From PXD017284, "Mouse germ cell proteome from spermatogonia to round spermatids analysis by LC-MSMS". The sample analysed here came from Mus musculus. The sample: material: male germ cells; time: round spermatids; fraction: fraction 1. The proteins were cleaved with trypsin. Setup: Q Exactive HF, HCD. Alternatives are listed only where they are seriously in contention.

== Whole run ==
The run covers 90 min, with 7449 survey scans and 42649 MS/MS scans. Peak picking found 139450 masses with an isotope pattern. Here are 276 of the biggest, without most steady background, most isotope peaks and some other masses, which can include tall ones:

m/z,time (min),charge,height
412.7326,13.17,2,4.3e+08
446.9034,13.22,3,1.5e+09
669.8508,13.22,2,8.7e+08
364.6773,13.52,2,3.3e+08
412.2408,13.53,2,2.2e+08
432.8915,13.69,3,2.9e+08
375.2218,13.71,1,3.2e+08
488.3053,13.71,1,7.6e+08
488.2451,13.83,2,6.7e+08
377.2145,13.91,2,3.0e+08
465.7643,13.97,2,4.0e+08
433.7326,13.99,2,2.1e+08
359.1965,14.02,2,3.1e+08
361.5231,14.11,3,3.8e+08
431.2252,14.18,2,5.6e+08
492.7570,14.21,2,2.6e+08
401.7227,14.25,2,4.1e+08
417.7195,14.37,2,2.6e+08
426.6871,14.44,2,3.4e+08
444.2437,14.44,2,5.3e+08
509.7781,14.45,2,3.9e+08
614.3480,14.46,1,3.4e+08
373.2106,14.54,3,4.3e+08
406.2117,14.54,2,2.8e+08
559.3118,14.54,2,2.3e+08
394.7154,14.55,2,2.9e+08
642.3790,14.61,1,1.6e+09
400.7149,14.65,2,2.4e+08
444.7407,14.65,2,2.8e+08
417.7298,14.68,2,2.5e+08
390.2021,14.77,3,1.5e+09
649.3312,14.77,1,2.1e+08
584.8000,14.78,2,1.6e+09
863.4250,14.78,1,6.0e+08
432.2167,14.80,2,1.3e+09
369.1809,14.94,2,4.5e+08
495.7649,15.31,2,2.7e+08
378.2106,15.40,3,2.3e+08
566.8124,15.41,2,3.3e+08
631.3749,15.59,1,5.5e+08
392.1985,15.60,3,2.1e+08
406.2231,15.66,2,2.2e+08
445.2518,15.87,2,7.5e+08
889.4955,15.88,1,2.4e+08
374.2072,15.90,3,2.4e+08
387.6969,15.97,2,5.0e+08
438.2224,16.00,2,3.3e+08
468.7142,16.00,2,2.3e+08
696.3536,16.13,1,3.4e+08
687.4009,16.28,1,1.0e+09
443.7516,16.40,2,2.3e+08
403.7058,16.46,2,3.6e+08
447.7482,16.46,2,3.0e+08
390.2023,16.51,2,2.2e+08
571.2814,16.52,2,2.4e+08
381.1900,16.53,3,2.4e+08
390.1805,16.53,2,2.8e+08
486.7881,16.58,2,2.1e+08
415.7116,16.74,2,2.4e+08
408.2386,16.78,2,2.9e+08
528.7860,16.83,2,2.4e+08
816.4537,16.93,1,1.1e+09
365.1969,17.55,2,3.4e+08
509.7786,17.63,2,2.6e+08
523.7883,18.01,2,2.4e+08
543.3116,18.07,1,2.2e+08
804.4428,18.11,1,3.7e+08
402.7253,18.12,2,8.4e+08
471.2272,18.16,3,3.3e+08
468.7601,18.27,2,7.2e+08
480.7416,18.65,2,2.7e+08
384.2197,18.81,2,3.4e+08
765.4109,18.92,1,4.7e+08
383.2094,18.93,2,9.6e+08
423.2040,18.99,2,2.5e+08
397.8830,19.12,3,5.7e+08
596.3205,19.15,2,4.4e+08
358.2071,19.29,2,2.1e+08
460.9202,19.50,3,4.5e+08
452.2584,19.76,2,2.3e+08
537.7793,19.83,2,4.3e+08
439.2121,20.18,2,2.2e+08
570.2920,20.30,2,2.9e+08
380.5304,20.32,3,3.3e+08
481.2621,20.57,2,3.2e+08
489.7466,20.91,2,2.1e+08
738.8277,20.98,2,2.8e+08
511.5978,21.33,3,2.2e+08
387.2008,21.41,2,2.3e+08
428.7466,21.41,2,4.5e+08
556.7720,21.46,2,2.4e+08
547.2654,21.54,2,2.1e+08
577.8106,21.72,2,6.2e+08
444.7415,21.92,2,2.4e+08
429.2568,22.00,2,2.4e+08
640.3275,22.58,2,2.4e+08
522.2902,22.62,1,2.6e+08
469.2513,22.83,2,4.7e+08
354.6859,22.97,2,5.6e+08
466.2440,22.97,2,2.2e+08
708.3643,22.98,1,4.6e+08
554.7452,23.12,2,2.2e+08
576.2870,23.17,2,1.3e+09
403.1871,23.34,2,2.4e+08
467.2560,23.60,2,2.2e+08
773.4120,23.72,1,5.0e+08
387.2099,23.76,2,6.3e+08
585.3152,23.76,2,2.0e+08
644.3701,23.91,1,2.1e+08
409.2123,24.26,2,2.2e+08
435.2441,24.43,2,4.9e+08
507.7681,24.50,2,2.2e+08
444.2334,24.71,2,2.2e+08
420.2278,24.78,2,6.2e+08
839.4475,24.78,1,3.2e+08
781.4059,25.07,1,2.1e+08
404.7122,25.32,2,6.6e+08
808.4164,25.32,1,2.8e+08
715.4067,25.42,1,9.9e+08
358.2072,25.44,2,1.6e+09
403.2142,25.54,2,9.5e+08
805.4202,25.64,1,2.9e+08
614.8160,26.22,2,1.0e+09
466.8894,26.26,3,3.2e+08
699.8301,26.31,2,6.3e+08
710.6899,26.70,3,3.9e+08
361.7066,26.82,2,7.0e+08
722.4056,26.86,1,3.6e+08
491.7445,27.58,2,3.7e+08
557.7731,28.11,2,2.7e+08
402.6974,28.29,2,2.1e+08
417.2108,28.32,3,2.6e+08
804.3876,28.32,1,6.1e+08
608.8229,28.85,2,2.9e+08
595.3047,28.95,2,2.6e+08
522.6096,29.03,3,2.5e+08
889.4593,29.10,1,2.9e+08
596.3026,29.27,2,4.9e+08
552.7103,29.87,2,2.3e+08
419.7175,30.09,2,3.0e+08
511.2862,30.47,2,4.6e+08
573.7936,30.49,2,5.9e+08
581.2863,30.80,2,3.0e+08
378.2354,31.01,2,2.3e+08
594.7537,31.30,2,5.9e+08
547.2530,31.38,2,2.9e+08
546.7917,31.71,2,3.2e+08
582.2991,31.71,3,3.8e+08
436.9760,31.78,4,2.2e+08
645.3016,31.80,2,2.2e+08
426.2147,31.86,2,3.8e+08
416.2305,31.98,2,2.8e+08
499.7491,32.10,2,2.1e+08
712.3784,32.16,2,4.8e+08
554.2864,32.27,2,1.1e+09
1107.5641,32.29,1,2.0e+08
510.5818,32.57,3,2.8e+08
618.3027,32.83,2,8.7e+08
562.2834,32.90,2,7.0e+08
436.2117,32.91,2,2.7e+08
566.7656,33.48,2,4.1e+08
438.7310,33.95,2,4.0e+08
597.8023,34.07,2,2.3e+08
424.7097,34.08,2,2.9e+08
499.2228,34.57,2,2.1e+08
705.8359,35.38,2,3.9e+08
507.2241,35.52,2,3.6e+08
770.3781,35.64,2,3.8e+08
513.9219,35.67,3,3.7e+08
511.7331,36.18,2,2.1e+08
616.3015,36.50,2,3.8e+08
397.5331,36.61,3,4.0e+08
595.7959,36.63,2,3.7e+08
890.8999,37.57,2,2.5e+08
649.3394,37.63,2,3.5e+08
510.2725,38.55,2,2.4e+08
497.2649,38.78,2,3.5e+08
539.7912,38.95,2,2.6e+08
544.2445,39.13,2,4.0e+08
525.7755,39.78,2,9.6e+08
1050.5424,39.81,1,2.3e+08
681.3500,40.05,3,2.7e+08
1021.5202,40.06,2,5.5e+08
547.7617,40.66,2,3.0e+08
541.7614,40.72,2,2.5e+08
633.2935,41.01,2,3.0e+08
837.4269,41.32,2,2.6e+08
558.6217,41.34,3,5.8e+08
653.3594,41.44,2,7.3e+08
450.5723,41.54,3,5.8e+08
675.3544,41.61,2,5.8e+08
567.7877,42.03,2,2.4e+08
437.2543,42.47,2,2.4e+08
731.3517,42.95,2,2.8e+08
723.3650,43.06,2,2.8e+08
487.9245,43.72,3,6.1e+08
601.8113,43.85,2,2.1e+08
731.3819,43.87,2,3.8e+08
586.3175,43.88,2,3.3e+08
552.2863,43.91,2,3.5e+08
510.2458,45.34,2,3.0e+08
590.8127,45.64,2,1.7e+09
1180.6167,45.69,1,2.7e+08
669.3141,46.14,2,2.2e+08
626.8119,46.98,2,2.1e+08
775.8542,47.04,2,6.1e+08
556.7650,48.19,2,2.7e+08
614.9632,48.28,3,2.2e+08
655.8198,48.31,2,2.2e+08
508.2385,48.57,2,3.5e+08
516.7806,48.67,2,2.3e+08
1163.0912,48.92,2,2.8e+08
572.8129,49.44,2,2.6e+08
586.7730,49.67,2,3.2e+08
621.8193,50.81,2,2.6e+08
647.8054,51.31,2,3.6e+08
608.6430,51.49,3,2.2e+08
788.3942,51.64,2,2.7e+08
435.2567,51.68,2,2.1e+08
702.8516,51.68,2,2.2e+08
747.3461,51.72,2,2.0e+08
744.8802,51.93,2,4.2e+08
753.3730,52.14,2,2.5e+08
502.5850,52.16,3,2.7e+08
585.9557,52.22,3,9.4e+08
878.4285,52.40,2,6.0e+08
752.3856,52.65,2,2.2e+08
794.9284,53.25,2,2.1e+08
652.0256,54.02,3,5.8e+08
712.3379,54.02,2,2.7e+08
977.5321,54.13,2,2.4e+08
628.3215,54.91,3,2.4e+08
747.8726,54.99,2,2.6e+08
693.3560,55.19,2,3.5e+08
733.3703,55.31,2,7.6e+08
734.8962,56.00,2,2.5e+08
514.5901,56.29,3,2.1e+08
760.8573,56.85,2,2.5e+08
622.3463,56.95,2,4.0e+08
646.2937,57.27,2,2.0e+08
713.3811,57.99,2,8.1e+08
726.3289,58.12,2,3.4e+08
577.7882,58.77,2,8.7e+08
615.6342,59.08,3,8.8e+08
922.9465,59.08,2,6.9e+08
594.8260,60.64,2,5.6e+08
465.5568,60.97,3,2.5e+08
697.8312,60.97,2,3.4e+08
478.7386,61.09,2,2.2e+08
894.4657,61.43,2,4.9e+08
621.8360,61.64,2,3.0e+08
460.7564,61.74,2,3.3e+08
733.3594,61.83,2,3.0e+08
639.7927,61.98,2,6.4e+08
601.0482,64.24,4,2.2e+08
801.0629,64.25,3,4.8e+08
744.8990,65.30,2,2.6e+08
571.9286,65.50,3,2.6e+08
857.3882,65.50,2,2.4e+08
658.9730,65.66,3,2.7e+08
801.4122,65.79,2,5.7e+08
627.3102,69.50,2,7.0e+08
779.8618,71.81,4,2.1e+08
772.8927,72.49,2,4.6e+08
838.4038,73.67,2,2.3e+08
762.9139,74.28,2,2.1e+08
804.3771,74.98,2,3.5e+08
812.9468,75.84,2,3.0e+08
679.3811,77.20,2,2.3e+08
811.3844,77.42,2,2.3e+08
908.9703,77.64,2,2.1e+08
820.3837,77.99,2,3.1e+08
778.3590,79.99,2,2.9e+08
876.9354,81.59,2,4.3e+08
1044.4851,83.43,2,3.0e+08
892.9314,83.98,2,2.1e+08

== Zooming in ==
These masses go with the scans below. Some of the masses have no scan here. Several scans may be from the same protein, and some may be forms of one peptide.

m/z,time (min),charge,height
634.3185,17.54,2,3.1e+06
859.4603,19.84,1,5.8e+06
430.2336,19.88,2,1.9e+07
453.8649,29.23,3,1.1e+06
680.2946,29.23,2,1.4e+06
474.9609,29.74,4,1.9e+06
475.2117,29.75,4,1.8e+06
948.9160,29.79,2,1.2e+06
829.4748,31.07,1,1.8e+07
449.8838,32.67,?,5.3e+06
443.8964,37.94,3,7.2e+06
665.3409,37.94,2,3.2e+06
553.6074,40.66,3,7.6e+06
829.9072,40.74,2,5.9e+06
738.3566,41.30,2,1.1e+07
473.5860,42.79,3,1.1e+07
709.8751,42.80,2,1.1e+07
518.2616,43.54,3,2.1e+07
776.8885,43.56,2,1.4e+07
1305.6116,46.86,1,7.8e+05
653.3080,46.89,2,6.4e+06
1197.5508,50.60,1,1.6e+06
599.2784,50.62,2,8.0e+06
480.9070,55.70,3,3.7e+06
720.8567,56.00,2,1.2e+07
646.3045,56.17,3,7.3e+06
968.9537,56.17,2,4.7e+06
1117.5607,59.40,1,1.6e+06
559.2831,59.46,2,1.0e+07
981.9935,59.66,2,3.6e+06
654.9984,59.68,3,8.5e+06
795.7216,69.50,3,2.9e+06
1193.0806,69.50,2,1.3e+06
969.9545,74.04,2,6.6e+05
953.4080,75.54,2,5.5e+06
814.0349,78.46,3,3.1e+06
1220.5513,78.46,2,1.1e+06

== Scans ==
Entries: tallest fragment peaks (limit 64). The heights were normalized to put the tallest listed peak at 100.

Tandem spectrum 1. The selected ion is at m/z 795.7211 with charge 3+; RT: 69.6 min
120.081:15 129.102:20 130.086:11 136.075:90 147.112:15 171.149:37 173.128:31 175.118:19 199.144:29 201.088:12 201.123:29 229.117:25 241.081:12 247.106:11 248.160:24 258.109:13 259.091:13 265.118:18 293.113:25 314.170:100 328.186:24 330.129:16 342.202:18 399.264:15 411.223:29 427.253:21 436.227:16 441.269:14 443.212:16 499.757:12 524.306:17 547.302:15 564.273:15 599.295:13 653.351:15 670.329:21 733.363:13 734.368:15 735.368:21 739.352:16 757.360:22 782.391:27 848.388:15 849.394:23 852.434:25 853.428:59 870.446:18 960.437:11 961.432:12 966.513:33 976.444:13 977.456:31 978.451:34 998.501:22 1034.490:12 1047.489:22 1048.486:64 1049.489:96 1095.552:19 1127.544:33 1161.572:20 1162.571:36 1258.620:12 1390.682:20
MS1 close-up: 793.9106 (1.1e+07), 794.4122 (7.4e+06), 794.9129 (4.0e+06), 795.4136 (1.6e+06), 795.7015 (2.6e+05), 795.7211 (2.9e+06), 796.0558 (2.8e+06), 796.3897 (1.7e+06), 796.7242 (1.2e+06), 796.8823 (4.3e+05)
Likeliest peptide: VAQHYASLQEYEIAEELYTK, firm, 99%
Fragment matches: 129.102 y1-H2O, 130.086 y1-NH3, 136.075 imm(Y), 147.112 y1, 248.160 y2, 314.170 internal-EIA, 330.129 internal-AEE, 411.223 y3, 436.227 b4, 443.212 internal-EIAE, 499.757 b9++, 524.306 y4, 564.273 b10++, 599.295 b5, 653.351 y5, 670.329 b6, 739.352 b7-H2O, 757.360 b7, 782.391 y6, 852.434 b8-H2O, 853.428 y7, 870.446 b8, 966.513 y8, 998.501 b9, 1095.552 y9, 1127.544 b10, 1258.620 y10

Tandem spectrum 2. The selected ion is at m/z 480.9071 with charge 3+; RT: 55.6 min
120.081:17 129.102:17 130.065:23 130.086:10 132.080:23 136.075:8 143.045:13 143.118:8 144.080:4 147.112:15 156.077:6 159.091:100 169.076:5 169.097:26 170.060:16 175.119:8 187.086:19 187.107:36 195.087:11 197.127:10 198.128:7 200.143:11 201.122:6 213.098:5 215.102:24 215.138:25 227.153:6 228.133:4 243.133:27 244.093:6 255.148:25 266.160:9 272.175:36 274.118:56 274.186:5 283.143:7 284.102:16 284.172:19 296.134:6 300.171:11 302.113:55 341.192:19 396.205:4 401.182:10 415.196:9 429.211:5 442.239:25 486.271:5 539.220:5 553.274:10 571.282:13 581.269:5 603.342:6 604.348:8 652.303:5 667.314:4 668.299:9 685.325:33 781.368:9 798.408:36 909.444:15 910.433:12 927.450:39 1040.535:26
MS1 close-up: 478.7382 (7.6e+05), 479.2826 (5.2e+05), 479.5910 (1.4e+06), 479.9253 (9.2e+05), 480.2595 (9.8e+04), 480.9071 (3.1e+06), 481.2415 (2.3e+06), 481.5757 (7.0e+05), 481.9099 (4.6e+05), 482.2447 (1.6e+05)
Likeliest peptide: VDWLELNETGHK, firm, 99%
Fragment matches: 129.102 y1-H2O, 130.086 y1-NH3, 147.112 y1, 159.091 imm(W), 187.107 a2, 195.087 internal-GH, 215.102 b2, 215.138 internal-LE-CO, 228.133 internal-LN, 243.133 internal-LE, 244.093 internal-NE, 266.160 y2-H2O, 272.175 internal-WL-CO, 274.118 internal-DW-CO, 284.172 y2, 296.134 internal-TGH, 300.171 internal-WL, 302.113 internal-DW, 341.192 y3, 401.182 b3, 415.196 internal-DWL, 429.211 internal-WLE, 442.239 y4, 553.274 y5-H2O, 571.282 y5, 667.314 y6-H2O, 668.299 y6-NH3, 685.325 y6, 798.408 y7, 909.444 y8-H2O, 910.433 y8-NH3, 927.450 y8, 1040.535 y9

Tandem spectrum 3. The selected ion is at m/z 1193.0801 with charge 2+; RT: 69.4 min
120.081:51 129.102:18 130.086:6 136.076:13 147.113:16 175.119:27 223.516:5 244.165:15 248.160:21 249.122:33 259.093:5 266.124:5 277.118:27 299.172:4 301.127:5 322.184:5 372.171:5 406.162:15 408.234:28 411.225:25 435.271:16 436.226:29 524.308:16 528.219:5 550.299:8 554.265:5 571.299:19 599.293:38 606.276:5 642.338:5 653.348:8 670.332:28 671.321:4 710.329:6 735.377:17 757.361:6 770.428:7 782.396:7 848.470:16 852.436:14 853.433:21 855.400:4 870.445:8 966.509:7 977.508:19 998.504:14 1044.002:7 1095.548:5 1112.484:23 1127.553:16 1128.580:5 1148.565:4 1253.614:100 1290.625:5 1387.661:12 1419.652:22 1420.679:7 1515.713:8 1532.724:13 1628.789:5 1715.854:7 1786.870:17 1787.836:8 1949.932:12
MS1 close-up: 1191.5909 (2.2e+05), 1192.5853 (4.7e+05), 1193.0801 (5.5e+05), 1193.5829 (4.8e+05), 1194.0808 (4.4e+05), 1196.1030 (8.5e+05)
The same neutral mass as scan 1, at another charge and at about the same time. Shared peaks include scan 1's y2, y3, y4, y5, y6, y7, y8 and y9.
Likeliest peptide: VAQHYASLQEYEIAEELYTK, firm, 99%
Fragment matches: 129.102 y1-H2O, 130.086 y1-NH3, 136.076 imm(Y), 147.113 y1, 248.160 y2, 259.093 internal-EE, 266.124 internal-QH, 299.172 b3, 301.127 internal-HY, 408.234 a4, 411.225 y3, 436.226 b4, 524.308 y4, 571.299 a5, 599.293 b5, 642.338 a6, 653.348 y5, 670.332 b6, 710.329 b12++, 757.361 b7, 782.396 y6, 852.436 b8-H2O, 853.433 y7, 870.445 b8, 966.509 y8, 998.504 b9, 1044.002 y17++, 1095.548 y9, 1127.553 b10, 1290.625 b11, 1387.661 y11, 1419.652 b12, 1515.713 y12, 1532.724 b13, 1628.789 y13, 1715.854 y14, 1786.870 y15, 1949.932 y16

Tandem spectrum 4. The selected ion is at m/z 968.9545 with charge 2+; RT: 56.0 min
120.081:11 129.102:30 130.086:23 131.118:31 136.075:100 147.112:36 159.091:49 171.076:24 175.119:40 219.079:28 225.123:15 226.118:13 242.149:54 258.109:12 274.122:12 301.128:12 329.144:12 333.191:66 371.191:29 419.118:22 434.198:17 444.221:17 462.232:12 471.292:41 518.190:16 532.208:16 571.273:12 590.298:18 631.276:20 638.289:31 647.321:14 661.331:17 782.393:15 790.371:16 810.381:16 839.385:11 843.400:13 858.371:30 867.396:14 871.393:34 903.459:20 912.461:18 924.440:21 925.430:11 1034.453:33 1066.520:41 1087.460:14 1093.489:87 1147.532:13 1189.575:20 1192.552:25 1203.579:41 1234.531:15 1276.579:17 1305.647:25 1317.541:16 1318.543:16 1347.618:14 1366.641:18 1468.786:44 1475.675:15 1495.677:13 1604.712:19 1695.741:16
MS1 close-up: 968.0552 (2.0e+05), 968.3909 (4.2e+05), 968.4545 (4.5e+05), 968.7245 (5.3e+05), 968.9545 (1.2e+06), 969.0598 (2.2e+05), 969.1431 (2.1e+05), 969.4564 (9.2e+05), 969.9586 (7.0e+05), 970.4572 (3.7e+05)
Likeliest peptide: LQEAEYHYLEAQEWK, firm, 99%
Fragment matches: 129.102 y1-H2O, 130.086 y1-NH3, 136.075 imm(Y), 147.112 y1, 159.091 imm(W), 225.123 b2-NH3, 242.149 b2, 258.109 internal-QE, 301.128 internal-YH, 329.144 internal-QEA, 333.191 y2, 371.191 b3, 444.221 y3-H2O, 462.232 y3, 571.273 b5, 590.298 y4, 661.331 y5, 790.371 y6, 839.385 y13-H2O++, 843.400 a7, 871.393 b7, 903.459 y7, 1034.453 b8, 1066.520 y8, 1147.532 b9, 1203.579 y9, 1276.579 b10, 1347.618 b11, 1366.641 y10, 1475.675 b12, 1495.677 y11, 1604.712 b13, 1695.741 y13

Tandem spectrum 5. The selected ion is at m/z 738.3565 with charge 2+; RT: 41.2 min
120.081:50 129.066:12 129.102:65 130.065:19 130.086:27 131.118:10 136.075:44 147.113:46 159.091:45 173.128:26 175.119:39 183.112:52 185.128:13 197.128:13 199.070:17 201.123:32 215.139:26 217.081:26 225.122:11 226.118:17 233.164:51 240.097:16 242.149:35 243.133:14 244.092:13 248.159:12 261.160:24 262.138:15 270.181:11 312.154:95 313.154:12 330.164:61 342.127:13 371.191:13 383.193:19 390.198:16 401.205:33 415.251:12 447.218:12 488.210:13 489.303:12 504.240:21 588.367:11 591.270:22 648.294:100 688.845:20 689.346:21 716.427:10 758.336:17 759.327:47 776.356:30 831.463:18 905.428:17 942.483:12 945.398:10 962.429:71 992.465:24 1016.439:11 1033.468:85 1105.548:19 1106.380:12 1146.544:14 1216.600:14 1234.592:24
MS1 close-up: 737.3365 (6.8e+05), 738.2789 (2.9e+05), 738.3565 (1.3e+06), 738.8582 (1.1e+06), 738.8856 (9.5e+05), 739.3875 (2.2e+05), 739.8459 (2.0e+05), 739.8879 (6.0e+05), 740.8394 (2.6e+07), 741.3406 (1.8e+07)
Likeliest peptide: LSEIAWQGSGGNEK, firm, 99%
Fragment matches: 129.102 y1-H2O, 130.086 y1-NH3, 147.113 y1, 159.091 imm(W), 173.128 a2, 183.112 b2-H2O, 185.128 internal-IA, 199.070 internal-SE-H2O, 201.123 b2, 215.139 internal-EI-CO, 217.081 internal-SE, 225.122 internal-EI-H2O, 243.133 internal-EI, 244.092 internal-NE, 312.154 b3-H2O, 330.164 b3, 390.198 y3, 401.205 internal-SEIA, 447.218 y4, 504.240 y5, 591.270 y6, 648.294 y7, 758.336 y8-H2O, 759.327 y8-NH3, 776.356 y8, 945.398 y9-NH3, 962.429 y9, 1016.439 y10-NH3, 1033.468 y10, 1146.544 y11

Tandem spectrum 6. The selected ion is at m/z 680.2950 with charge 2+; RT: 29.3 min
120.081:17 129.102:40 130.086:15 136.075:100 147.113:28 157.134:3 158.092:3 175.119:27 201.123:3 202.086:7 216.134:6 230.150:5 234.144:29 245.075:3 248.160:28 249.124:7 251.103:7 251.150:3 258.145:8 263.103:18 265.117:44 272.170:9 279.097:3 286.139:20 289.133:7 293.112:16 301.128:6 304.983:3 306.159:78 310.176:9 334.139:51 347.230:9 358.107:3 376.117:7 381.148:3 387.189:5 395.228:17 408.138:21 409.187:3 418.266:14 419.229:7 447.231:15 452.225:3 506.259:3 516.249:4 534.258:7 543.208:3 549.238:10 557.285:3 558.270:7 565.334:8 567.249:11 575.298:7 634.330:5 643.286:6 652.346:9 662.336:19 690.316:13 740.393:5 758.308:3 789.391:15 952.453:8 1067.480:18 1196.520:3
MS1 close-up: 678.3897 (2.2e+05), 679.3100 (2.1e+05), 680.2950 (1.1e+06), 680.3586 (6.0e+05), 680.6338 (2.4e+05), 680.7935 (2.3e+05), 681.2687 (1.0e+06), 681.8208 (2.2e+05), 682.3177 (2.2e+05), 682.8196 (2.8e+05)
Likeliest peptide: YEDYVDQHYK, firm, 99%
Fragment matches: 129.102 y1-H2O, 130.086 y1-NH3, 136.075 imm(Y), 147.113 y1, 265.117 a2, 293.112 b2, 310.176 y2, 381.148 internal-DQH, 408.138 b3, 447.231 y3, 557.285 y4-H2O, 558.270 y4-NH3, 575.298 y4, 690.316 y5, 789.391 y6, 952.453 y7, 1067.480 y8, 1196.520 y9

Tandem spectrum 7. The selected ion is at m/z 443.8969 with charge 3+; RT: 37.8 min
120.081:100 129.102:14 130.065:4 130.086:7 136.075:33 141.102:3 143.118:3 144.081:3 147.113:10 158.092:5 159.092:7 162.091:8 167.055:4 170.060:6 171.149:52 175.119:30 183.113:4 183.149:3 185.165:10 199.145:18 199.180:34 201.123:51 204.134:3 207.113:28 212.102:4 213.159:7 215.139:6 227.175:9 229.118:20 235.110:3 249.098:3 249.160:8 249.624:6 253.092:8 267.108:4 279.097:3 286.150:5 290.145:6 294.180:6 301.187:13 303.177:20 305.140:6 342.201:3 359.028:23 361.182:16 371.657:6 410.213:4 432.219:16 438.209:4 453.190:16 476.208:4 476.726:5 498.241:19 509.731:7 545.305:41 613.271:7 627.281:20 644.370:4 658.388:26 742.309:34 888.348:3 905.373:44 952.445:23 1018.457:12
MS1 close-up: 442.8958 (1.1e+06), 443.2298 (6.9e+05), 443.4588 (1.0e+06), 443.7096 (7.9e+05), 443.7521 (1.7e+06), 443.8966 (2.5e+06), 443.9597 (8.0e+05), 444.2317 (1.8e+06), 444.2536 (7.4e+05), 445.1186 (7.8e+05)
Likeliest peptide: VVLLYDEHGER, firm, 99%
Fragment matches: 136.075 imm(Y), 158.092 y1-NH3, 171.149 a2, 175.119 y1, 199.145 b2, 249.624 y4++, 286.150 y2-H2O, 305.140 y5-H2O++, 361.182 y3, 371.657 y6++, 453.190 y7++, 498.241 y4, 509.731 y8++, 627.281 y5, 742.309 y6, 888.348 y7-NH3, 905.373 y7, 1018.457 y8

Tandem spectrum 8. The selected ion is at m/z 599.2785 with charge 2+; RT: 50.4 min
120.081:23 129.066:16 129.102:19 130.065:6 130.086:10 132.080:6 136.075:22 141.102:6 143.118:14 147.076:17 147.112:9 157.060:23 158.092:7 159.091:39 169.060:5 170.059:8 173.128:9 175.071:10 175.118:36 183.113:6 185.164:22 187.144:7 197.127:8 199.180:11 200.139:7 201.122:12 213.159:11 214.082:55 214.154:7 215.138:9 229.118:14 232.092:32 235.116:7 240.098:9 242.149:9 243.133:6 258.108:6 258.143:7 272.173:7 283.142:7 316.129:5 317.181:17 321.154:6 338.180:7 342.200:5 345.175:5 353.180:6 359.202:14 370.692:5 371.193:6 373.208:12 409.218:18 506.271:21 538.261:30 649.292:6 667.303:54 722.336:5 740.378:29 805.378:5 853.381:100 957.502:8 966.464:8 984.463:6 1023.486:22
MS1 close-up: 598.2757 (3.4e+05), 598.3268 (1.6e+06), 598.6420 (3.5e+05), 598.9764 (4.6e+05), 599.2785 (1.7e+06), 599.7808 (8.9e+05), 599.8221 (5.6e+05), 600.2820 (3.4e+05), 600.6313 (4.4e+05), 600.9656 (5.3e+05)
Likeliest peptide: SSGLWEEAYR, firm, 99%
Fragment matches: 136.075 imm(Y), 147.076 a2, 157.060 b2-H2O, 158.092 y1-NH3, 159.091 imm(W), 175.071 b2, 175.118 y1, 214.082 b3-H2O, 232.092 b3, 258.143 internal-SGL, 316.129 internal-WE, 317.181 a4, 321.154 y2-NH3, 338.180 y2, 345.175 b4, 409.218 y3, 538.261 y4, 649.292 y5-H2O, 667.303 y5, 853.381 y6, 966.464 y7, 1023.486 y8

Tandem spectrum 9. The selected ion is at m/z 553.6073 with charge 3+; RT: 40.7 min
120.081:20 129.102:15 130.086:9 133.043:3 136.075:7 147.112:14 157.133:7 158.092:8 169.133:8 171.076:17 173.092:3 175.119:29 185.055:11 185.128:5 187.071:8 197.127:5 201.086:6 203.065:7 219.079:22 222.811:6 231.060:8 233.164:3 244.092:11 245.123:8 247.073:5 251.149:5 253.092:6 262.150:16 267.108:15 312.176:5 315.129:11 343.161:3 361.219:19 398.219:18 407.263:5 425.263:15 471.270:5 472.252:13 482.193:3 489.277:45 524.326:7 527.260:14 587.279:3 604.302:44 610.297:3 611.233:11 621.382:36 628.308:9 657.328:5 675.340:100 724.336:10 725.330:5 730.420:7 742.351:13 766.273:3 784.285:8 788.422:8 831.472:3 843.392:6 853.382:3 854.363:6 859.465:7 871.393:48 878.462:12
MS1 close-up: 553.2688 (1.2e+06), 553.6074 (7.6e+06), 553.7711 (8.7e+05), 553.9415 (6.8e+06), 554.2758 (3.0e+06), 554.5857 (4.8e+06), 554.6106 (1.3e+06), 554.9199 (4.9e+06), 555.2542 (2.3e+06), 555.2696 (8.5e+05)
Likeliest peptide: FLHETNEIADQVSR, firm, 99%
Fragment matches: 120.081 imm(F), 157.133 internal-IA-CO, 158.092 y1-NH3, 175.119 y1, 185.128 internal-IA, 187.071 internal-AD, 233.164 a2, 244.092 internal-NE, 245.123 y2-NH3, 251.149 internal-LH, 262.150 y2, 267.108 internal-HE, 315.129 internal-ADQ, 343.161 internal-DQV, 361.219 y3, 398.219 b3, 471.270 y4-H2O, 472.252 y4-NH3, 489.277 y4, 527.260 b4, 587.279 y5-NH3, 604.302 y5, 610.297 b5-H2O, 628.308 b5, 657.328 y6-H2O, 675.340 y6, 724.336 b6-H2O, 725.330 b6-NH3, 742.351 b6, 788.422 y7, 843.392 a7, 853.382 b7-H2O, 854.363 b7-NH3, 871.393 b7

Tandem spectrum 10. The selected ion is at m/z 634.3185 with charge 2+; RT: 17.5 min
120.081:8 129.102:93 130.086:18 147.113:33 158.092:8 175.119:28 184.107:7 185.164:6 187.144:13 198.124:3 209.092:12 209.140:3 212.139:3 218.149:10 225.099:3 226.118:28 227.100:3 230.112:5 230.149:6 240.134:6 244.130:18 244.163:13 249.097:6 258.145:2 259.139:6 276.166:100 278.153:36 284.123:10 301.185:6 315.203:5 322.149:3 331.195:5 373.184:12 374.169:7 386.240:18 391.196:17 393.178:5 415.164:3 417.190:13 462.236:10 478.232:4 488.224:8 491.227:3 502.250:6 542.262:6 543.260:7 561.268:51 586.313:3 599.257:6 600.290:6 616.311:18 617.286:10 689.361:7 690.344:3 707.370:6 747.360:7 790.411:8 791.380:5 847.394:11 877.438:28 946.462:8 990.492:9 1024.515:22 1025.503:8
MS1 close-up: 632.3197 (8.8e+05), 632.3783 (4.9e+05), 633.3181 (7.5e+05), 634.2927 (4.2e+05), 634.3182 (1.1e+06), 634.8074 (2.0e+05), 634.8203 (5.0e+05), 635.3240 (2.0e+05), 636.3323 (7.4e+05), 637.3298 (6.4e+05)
Likeliest peptide: DKFSTKPADMK, firm, 99%
Fragment matches: 120.081 imm(F), 129.102 y1-H2O, 130.086 y1-NH3, 147.113 y1, 226.118 b2-H2O, 227.100 b2-NH3, 244.130 b2, 278.153 y2, 284.123 internal-PAD, 373.184 b3-H2O, 374.169 b3-NH3, 391.196 b3, 393.178 y3, 415.164 internal-PADM, 478.232 b4, 543.260 y5-H2O, 561.268 y5, 689.361 y6, 690.344 b6-NH3, 707.370 b6, 790.411 y7, 877.438 y8, 990.492 b9, 1024.515 y9

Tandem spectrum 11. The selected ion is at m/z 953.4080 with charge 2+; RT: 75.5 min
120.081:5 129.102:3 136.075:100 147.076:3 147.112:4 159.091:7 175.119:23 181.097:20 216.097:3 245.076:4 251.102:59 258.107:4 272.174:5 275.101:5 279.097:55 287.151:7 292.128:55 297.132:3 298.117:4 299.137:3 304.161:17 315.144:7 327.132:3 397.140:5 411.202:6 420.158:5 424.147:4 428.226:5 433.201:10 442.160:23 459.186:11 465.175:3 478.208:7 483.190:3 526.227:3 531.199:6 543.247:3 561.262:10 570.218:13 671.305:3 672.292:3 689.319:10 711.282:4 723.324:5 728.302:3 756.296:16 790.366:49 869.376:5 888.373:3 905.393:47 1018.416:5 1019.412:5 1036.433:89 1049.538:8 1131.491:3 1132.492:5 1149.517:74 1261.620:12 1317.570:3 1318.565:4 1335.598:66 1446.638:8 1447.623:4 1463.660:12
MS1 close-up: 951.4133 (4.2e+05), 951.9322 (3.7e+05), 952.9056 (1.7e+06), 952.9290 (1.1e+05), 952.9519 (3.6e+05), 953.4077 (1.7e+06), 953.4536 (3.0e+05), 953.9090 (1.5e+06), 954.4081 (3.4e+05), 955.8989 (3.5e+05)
Likeliest peptide: DYYQWLMDTQQEER with an M+1 precursor, firm, 99%
Fragment matches: 136.075 imm(Y), 159.091 imm(W), 175.119 y1, 251.102 a2, 258.107 internal-QE, 279.097 b2, 287.151 internal-QW-CO, 292.128 internal-YQ, 299.137 internal-YY-CO, 304.161 y2, 315.144 internal-QW, 327.132 internal-YY, 424.147 b3-H2O, 428.226 internal-QWL, 433.201 y3, 442.160 b3, 478.208 internal-YQW, 543.247 y4-H2O, 561.262 y4, 570.218 b4, 671.305 y5-H2O, 672.292 y5-NH3, 689.319 y5, 723.324 y11-H2O++, 728.302 a5, 756.296 b5, 790.366 y6, 869.376 b6, 888.373 y7-NH3, 905.393 y7, 1018.416 y8-H2O, 1019.412 y8-NH3, 1036.433 y8, 1132.492 y9-NH3, 1149.517 y9, 1318.565 y10-NH3, 1335.598 y10, 1446.638 y11-NH3, 1463.660 y11

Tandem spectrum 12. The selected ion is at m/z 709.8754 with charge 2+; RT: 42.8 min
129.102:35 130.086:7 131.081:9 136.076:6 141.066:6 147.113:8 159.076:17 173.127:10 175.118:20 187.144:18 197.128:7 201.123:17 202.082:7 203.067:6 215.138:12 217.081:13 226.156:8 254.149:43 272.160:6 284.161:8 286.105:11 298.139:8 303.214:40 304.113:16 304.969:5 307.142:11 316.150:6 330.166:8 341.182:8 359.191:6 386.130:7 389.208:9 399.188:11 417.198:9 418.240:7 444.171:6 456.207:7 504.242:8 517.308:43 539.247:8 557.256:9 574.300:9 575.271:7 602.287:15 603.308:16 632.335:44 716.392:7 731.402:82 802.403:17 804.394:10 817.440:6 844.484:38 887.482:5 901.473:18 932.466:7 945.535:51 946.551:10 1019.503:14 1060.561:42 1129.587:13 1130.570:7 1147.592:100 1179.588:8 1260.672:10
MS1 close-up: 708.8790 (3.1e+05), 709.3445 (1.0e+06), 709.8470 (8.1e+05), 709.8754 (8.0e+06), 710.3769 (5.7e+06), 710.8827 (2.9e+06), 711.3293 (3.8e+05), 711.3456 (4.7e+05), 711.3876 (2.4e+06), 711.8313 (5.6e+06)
Likeliest peptide: GTISDTIVDVDRK, firm, 99%
Fragment matches: 129.102 y1-H2O, 130.086 y1-NH3, 131.081 a2, 141.066 b2-H2O, 147.113 y1, 159.076 b2, 173.127 internal-IS-CO, 187.144 internal-TI-CO, 197.128 internal-TI-H2O, 201.123 internal-IS, 203.067 internal-SD, 215.138 internal-TI, 217.081 internal-DT, 254.149 b3-H2O, 272.160 b3, 286.105 internal-SDT-H2O, 298.139 internal-ISD-H2O, 303.214 y2, 304.113 internal-SDT, 316.150 internal-ISD, 330.166 internal-DTI, 341.182 b4-H2O, 359.191 b4, 417.198 internal-TISD, 418.240 y3, 456.207 b5-H2O, 517.308 y4, 557.256 b6-H2O, 574.300 y10++, 575.271 b6, 632.335 y5, 731.402 y6, 844.484 y7, 945.535 y8, 1060.561 y9, 1129.587 y10-H2O, 1130.570 y10-NH3, 1147.592 y10, 1260.672 y11

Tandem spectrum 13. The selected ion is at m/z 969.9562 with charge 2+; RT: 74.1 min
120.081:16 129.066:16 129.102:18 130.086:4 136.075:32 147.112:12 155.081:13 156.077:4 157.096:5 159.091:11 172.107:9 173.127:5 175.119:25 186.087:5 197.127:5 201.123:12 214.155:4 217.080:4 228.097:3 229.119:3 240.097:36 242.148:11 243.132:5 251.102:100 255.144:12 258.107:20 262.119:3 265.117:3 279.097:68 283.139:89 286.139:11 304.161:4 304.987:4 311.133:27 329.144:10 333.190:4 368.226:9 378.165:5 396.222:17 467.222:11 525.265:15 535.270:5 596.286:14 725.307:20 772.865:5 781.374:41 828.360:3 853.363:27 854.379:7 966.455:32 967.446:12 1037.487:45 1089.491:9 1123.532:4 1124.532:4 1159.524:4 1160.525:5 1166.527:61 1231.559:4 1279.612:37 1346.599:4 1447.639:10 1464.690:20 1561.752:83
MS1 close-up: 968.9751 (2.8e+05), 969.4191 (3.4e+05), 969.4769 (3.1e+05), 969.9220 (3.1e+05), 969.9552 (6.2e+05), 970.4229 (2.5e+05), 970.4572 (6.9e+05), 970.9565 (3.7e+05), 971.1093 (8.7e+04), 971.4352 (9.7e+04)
Likeliest peptide: DYVPGQLEALQEEYER, firm, 99%
Fragment matches: 136.075 imm(Y), 155.081 internal-PG, 175.119 y1, 186.087 internal-GQ, 197.127 internal-VP, 214.155 internal-QL-CO, 240.097 internal-QE-H2O, 242.148 internal-QL, 243.132 internal-LE, 251.102 a2, 258.107 internal-QE, 279.097 b2, 283.139 internal-PGQ, 304.161 y2, 378.165 b3, 396.222 internal-PGQL, 467.222 y3, 525.265 internal-PGQLE, 725.307 y5, 772.865 y13-NH3++, 781.374 y13++, 853.363 y6, 966.455 y7, 1037.487 y8, 1166.527 y9, 1279.612 y10, 1464.690 y12, 1561.752 y13

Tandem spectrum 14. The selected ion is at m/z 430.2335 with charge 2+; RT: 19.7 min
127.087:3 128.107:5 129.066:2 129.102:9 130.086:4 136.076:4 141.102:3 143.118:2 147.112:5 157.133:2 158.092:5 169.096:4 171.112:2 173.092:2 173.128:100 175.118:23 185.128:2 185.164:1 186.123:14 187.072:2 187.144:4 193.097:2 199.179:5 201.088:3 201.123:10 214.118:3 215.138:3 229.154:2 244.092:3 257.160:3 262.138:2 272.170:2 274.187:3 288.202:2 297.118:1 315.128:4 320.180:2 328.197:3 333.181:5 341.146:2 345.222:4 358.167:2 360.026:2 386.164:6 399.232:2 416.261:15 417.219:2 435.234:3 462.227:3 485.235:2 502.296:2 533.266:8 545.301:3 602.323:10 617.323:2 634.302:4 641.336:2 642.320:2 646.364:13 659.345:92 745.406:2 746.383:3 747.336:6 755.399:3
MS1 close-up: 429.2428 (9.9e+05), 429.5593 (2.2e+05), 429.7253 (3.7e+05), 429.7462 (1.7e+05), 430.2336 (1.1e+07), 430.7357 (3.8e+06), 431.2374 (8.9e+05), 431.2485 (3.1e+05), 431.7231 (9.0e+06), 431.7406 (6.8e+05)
Likeliest peptide: SLGGEAAVR, firm, 99%
Fragment matches: 143.118 internal-LG-CO, 158.092 y1-NH3, 171.112 internal-LG, 173.092 internal-EA-CO, 173.128 a2, 175.118 y1, 187.072 internal-GE, 201.088 internal-EA, 201.123 b2, 244.092 internal-GGE, 257.160 y2-NH3, 274.187 y2, 315.128 internal-GGEA, 328.197 y3-NH3, 345.222 y3, 399.232 y4-NH3, 416.261 y4, 545.301 y5, 602.323 y6, 641.336 y7-H2O, 642.320 y7-NH3, 659.345 y7, 755.399 y8-NH3

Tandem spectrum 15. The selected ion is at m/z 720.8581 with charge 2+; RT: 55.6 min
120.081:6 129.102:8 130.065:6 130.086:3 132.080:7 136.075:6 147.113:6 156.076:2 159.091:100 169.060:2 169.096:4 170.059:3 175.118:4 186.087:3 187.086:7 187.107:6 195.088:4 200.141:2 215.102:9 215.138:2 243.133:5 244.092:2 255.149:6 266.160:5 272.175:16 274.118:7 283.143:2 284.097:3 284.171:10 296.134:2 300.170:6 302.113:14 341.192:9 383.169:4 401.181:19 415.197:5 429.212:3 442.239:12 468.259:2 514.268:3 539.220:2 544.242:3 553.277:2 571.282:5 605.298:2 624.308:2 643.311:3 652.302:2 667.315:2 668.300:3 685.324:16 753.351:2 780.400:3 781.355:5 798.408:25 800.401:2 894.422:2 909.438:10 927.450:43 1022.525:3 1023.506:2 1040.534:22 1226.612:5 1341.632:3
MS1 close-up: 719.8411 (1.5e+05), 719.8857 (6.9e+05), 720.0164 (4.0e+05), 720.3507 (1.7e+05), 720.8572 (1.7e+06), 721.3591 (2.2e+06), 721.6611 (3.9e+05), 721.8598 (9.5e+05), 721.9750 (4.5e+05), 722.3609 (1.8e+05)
Same neutral mass as scan 2, in a different charge state and at about the same time. Recurring here: scan 2's y2, y3, y4, y5, y6, y7, y8 and y9.
Likeliest peptide: VDWLELNETGHK, firm, 99%
Fragment matches: 129.102 y1-H2O, 130.086 y1-NH3, 147.113 y1, 159.091 imm(W), 187.107 a2, 195.088 internal-GH, 215.102 b2, 215.138 internal-LE-CO, 243.133 internal-LE, 244.092 internal-NE, 266.160 y2-H2O, 272.175 internal-WL-CO, 274.118 internal-DW-CO, 284.171 y2, 296.134 internal-TGH, 300.170 internal-WL, 302.113 internal-DW, 341.192 y3, 383.169 b3-H2O, 401.181 b3, 415.197 internal-DWL, 429.212 internal-WLE, 442.239 y4, 514.268 b4, 544.242 internal-DWLE, 553.277 y5-H2O, 571.282 y5, 605.298 y10-NH3++, 643.311 b5, 667.315 y6-H2O, 668.300 y6-NH3, 685.324 y6, 780.400 y7-H2O, 798.408 y7, 909.438 y8-H2O, 927.450 y8, 1022.525 y9-H2O, 1023.506 y9-NH3, 1040.534 y9, 1226.612 y10, 1341.632 y11

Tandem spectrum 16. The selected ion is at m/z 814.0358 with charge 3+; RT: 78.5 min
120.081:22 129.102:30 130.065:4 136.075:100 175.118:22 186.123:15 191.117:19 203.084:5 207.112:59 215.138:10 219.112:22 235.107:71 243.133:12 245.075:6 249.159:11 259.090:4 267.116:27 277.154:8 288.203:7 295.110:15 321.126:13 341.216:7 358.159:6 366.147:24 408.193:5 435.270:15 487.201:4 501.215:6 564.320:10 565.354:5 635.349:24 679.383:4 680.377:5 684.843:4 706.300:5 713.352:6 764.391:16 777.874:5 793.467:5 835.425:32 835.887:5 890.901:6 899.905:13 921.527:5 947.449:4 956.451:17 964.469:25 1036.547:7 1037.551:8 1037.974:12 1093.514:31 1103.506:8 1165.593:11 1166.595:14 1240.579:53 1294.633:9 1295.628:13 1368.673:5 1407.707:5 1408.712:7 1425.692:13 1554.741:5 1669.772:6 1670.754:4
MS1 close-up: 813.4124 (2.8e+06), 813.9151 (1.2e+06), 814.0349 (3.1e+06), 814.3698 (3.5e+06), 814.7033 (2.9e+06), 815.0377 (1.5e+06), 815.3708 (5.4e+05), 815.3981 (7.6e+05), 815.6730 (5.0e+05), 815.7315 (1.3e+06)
Likeliest peptide: YAMYLEDEGKFEEAEAEFIR, firm, 99%
Fragment matches: 120.081 imm(F), 136.075 imm(Y), 175.118 y1, 186.123 internal-GK, 203.084 internal-AM, 207.112 a2, 215.138 internal-LE-CO, 235.107 b2, 243.133 internal-LE, 245.075 internal-ED, 249.159 internal-YL-CO, 259.090 internal-EE, 267.116 internal-MY-CO, 277.154 internal-YL, 288.203 y2, 295.110 internal-MY, 358.159 internal-LED, 366.147 b3, 408.193 internal-MYL, 435.270 y3, 487.201 internal-LEDE, 635.349 y5, 684.843 y11++, 713.352 y12++, 764.391 y6, 777.874 y13++, 835.425 y7, 890.901 y15-H2O++, 899.905 y15++, 947.449 y8-NH3, 956.451 y16++, 964.469 y8, 1037.974 y17++, 1093.514 y9, 1103.506 y18++, 1240.579 y10, 1368.673 y11, 1425.692 y12, 1554.741 y13, 1669.772 y14

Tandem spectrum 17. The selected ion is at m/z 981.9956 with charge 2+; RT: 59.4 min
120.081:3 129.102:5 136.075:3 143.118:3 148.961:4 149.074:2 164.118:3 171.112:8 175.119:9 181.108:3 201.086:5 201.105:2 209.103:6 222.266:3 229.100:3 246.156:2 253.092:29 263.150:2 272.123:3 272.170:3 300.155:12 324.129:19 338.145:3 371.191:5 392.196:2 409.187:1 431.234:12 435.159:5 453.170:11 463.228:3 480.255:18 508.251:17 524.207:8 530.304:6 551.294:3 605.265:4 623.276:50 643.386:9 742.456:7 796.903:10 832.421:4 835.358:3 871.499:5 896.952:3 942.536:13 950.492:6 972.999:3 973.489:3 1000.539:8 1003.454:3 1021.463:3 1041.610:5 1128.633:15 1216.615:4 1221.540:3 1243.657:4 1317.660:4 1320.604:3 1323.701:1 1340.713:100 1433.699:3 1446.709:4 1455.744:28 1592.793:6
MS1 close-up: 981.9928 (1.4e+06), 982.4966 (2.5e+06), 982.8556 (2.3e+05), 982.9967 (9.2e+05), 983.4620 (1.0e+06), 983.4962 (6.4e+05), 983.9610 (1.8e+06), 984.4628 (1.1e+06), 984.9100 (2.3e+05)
Likeliest peptide: VAEAHDPDSVAEVLVGQAR, firm, 99%
Fragment matches: 143.118 a2, 171.112 b2, 175.119 y1, 181.108 internal-AH-CO, 201.086 internal-AE, 209.103 internal-AH, 246.156 y2, 253.092 internal-HD, 272.123 internal-AEA, 300.155 b3, 324.129 internal-AHD, 338.145 internal-EAH, 371.191 b4, 431.234 y4, 453.170 internal-EAHD, 480.255 a5, 508.251 b5, 530.304 y5, 605.265 b6-H2O, 623.276 b6, 643.386 y6, 742.456 y7, 796.903 y15++, 832.421 y16++, 835.358 b8, 871.499 y8, 896.952 y17++, 942.536 y9, 972.999 prec-H2O++, 973.489 prec-NH3++, 1003.454 b10-H2O, 1021.463 b10, 1041.610 y10, 1128.633 y11, 1221.540 b12, 1243.657 y12, 1320.604 b13, 1323.701 y13-NH3, 1340.713 y13, 1433.699 b14, 1455.744 y14, 1592.793 y15

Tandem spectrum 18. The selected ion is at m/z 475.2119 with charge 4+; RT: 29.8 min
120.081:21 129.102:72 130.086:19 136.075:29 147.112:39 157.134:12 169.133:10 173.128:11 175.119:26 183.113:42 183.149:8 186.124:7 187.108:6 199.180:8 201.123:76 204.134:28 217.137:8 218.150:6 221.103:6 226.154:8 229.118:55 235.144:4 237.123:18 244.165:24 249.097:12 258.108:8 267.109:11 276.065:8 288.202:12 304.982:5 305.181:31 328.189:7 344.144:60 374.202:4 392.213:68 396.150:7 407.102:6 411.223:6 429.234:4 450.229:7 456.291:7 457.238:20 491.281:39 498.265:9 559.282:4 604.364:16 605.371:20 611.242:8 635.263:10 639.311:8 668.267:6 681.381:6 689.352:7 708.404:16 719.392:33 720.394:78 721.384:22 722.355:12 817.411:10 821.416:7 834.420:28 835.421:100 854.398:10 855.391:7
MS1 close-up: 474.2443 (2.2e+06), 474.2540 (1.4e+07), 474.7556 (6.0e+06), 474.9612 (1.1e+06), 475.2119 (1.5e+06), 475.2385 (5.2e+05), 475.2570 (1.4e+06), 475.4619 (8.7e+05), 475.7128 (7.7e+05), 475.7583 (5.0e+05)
Likeliest peptide: TYKDC[+57.0215]MLMSQHEEPK with an M+1 precursor, good, 90%
Fragment matches: 129.102 y1-H2O, 130.086 y1-NH3, 136.075 imm(Y), 147.112 y1, 187.108 y3++, 226.154 y2-H2O, 237.123 a2, 244.165 y2, 639.311 y5, 668.267 b5, 854.398 y7

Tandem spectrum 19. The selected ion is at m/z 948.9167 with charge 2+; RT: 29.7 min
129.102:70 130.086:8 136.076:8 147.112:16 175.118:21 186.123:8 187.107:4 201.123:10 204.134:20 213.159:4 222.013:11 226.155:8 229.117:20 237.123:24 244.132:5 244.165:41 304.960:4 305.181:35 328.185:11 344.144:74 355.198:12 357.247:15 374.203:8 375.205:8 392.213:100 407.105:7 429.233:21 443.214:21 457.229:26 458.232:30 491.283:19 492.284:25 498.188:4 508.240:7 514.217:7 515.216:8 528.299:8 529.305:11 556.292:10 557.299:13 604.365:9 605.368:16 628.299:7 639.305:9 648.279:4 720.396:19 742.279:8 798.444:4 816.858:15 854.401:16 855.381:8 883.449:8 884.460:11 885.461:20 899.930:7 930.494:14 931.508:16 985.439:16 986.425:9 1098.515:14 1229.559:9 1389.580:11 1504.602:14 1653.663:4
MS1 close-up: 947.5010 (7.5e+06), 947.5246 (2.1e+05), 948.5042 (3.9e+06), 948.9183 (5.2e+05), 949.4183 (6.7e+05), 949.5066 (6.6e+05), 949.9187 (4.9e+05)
Likeliest peptide: TYKDC[+57.0215]MLMSQHEEPK, firm, 99%
Fragment matches: 129.102 y1-H2O, 130.086 y1-NH3, 136.076 imm(Y), 147.112 y1, 226.155 y2-H2O, 237.123 a2, 244.165 y2, 355.198 y3-H2O, 375.205 b3-H2O, 407.105 internal-DC[+57.0215]M, 508.240 b4, 639.305 y5, 816.858 y13++, 854.401 y7, 985.439 y8, 1098.515 y9, 1229.559 y10, 1389.580 y11, 1504.602 y12, 1653.663 b13

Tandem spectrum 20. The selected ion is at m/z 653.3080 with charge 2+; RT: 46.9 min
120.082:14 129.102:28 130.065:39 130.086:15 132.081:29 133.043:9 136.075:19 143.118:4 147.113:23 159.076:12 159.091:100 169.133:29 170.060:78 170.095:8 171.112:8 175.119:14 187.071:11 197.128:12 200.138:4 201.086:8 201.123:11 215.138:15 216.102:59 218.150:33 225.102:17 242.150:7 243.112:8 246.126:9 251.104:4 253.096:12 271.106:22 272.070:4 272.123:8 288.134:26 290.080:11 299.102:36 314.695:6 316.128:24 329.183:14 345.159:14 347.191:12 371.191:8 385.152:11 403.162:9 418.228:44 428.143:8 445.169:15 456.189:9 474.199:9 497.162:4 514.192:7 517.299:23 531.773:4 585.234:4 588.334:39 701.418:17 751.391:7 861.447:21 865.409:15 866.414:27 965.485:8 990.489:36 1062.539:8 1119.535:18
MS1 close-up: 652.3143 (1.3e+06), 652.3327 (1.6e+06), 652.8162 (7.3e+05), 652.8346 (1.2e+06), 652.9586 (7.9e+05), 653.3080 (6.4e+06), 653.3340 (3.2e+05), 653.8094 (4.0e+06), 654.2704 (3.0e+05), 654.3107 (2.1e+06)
Likeliest peptide: WEEC[+57.0215]IAVAEAK, firm, 99%
Fragment matches: 129.102 y1-H2O, 130.086 y1-NH3, 133.043 imm(C(cam)), 143.118 internal-AV-CO, 147.113 y1, 159.091 imm(W), 171.112 internal-AV, 200.138 y2-H2O, 201.086 internal-AE, 201.123 y2-NH3, 218.150 y2, 242.150 internal-AVA, 272.070 internal-EC[+57.0215]-H2O, 272.123 internal-AEA, 288.134 a2, 290.080 internal-EC[+57.0215], 316.128 b2, 329.183 y3-H2O, 345.159 internal-C[+57.0215]IA, 347.191 y3, 371.191 internal-AVAE, 385.152 internal-EC[+57.0215]I-H2O, 403.162 internal-EC[+57.0215]I, 418.228 y4, 445.169 b3, 474.199 internal-EC[+57.0215]IA, 517.299 y5, 588.334 y6, 701.418 y7, 861.447 y8, 990.489 y9, 1119.535 y10

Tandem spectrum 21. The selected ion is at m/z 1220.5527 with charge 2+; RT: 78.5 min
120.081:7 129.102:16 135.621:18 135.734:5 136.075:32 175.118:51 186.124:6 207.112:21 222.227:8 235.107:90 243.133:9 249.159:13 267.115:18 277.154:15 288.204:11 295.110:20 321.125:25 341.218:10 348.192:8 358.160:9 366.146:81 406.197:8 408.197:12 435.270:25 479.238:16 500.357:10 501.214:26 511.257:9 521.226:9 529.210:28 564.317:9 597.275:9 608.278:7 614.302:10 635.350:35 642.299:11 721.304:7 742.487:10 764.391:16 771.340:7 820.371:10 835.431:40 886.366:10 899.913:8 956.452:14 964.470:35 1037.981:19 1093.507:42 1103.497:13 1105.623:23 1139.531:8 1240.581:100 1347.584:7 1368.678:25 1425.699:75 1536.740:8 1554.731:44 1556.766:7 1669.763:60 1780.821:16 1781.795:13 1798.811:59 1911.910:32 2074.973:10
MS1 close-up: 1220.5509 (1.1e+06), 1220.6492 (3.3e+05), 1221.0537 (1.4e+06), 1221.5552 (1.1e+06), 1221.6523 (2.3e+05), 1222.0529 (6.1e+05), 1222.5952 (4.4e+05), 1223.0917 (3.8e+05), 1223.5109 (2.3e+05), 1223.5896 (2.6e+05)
Same neutral mass as scan 16, at another charge and at about the same time. Recurring here: that scan's y11, y12, y13, y14, y15++, y16++, y17++ and y18++.
Likeliest peptide: YAMYLEDEGKFEEAEAEFIR, firm, 99%
Fragment matches: 120.081 imm(F), 136.075 imm(Y), 175.118 y1, 186.124 internal-GK, 207.112 a2, 235.107 b2, 243.133 internal-LE, 249.159 internal-YL-CO, 267.115 internal-MY-CO, 277.154 internal-YL, 288.204 y2, 295.110 internal-MY, 358.160 internal-LED, 366.146 b3, 406.197 internal-YLE, 408.197 internal-MYL, 435.270 y3, 501.214 a4, 521.226 internal-YLED, 529.210 b4, 564.317 y4, 614.302 a5, 635.350 y5, 642.299 b5, 764.391 y6, 771.340 b6, 835.431 y7, 886.366 b7, 899.913 y15++, 956.452 y16++, 964.470 y8, 1037.981 y17++, 1093.507 y9, 1103.497 y18++, 1240.581 y10, 1347.584 b11, 1368.678 y11, 1425.699 y12, 1536.740 y13-H2O, 1554.731 y13, 1669.763 y14, 1780.821 y15-H2O, 1781.795 y15-NH3, 1798.811 y15, 1911.910 y16, 2074.973 y17

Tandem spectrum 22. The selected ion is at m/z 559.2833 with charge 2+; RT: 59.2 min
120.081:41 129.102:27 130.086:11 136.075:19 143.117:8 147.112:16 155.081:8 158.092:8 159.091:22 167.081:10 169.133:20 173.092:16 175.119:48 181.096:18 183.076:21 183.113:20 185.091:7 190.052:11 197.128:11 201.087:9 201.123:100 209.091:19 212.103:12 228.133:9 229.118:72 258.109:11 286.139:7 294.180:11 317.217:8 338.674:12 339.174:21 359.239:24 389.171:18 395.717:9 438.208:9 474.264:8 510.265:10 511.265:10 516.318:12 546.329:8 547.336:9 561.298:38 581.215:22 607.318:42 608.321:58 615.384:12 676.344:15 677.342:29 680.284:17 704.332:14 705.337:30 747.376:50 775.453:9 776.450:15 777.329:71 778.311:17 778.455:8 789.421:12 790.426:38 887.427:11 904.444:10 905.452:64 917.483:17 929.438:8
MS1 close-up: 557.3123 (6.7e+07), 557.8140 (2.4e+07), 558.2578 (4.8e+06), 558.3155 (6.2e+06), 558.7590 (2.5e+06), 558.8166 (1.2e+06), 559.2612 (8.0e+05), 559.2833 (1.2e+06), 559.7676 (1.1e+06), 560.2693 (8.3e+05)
Likeliest peptide: EAGLWSDALR, firm, 99%
Fragment matches: 158.092 y1-NH3, 159.091 imm(W), 173.092 a2, 175.119 y1, 183.076 b2-H2O, 201.087 b2, 258.109 b3, 359.239 y3, 474.264 y4, 561.298 y5, 747.376 y6, 917.483 y8

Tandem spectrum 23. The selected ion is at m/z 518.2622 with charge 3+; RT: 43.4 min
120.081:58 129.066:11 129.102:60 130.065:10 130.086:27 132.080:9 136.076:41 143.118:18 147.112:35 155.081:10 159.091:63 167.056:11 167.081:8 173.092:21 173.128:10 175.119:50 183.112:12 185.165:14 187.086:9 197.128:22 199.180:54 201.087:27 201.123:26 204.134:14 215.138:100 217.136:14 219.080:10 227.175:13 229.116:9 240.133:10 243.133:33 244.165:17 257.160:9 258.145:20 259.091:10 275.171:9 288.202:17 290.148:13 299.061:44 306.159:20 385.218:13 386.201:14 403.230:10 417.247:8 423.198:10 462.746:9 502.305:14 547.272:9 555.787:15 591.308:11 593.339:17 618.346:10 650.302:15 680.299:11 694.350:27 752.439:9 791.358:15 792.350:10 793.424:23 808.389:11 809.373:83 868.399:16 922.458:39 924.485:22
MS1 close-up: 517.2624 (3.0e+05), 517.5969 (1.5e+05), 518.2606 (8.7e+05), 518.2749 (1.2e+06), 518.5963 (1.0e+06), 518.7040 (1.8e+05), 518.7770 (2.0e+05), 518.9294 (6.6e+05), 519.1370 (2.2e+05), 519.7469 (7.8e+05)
Likeliest peptide: LEEAWGDHLVQQK, firm, 99%
Fragment matches: 129.102 y1-H2O, 130.086 y1-NH3, 147.112 y1, 159.091 imm(W), 215.138 a2, 243.133 b2, 257.160 y2-H2O, 258.145 y2-NH3, 275.171 y2, 385.218 y3-H2O, 386.201 y3-NH3, 403.230 y3, 423.198 internal-GDHL, 462.746 y8++, 547.272 y9-NH3++, 555.787 y9++, 591.308 y10++, 752.439 y6, 924.485 y8

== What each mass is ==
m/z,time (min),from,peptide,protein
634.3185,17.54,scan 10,DKFSTKPADMK,Ift172
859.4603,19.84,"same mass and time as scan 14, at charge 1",SLGGEAAVR,Ift172
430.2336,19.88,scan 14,SLGGEAAVR,Ift172
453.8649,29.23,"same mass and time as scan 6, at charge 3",YEDYVDQHYK,Ift172
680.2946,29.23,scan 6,YEDYVDQHYK,Ift172
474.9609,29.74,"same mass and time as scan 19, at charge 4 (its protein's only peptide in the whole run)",TYKDC[+57.0215]MLMSQHEEPK,Ipo11 (rests on one peptide)
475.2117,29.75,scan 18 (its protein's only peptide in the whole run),TYKDC[+57.0215]MLMSQHEEPK with an M+1 precursor,Ipo11 (rests on one peptide)
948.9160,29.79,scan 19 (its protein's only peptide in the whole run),TYKDC[+57.0215]MLMSQHEEPK,Ipo11 (rests on one peptide)
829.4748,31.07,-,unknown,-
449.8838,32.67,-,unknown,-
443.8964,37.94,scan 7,VVLLYDEHGER,Ift172
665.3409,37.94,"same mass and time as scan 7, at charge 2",VVLLYDEHGER,Ift172
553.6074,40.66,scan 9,FLHETNEIADQVSR,Ift172
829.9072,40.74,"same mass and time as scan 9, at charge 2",FLHETNEIADQVSR,Ift172
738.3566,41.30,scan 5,LSEIAWQGSGGNEK,Ift172
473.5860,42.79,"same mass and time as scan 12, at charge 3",GTISDTIVDVDRK,Dhrs7b
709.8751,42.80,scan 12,GTISDTIVDVDRK,Dhrs7b
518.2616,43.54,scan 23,LEEAWGDHLVQQK,Ift172
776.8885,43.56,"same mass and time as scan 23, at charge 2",LEEAWGDHLVQQK,Ift172
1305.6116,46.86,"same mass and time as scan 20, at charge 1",WEEC[+57.0215]IAVAEAK,Ift172
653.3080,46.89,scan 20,WEEC[+57.0215]IAVAEAK,Ift172
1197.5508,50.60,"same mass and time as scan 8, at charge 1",SSGLWEEAYR,Ift172
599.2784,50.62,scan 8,SSGLWEEAYR,Ift172
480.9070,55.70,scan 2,VDWLELNETGHK,Ift172
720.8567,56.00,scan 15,VDWLELNETGHK,Ift172
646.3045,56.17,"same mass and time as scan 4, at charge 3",LQEAEYHYLEAQEWK,Ift172
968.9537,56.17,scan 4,LQEAEYHYLEAQEWK,Ift172
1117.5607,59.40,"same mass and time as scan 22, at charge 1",EAGLWSDALR,Ift172
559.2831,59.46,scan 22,EAGLWSDALR,Ift172
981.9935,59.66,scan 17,VAEAHDPDSVAEVLVGQAR,Ift172
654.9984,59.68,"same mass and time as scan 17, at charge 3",VAEAHDPDSVAEVLVGQAR,Ift172
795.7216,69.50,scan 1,VAQHYASLQEYEIAEELYTK,Ift172
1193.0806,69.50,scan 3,VAQHYASLQEYEIAEELYTK,Ift172
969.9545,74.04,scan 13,DYVPGQLEALQEEYER,Ift172
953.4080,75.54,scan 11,DYYQWLMDTQQEER with an M+1 precursor,Ift172
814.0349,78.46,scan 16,YAMYLEDEGKFEEAEAEFIR,Ift172
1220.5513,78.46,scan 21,YAMYLEDEGKFEEAEAEFIR,Ift172

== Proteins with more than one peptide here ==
- Scans 1, 2, 3, 4, 5, 6, 7, 8, 9, 10, 11, 13, 14, 15, 16, 17, 20, 21, 22 and 23: 17 peptides of Intraflagellar transport protein 172 homolog (Ift172, Q6VH22). These scans cover residues 39-49, 51-61, 387-400, 488-499, 659-672, 721-731, 742-755, 856-868, 918-937, 1045-1059, 1067-1076, 1097-1105, 1148-1167, 1190-1208, 1238-1247, 1251-1266 and 1388-1397 of its 1749 residues.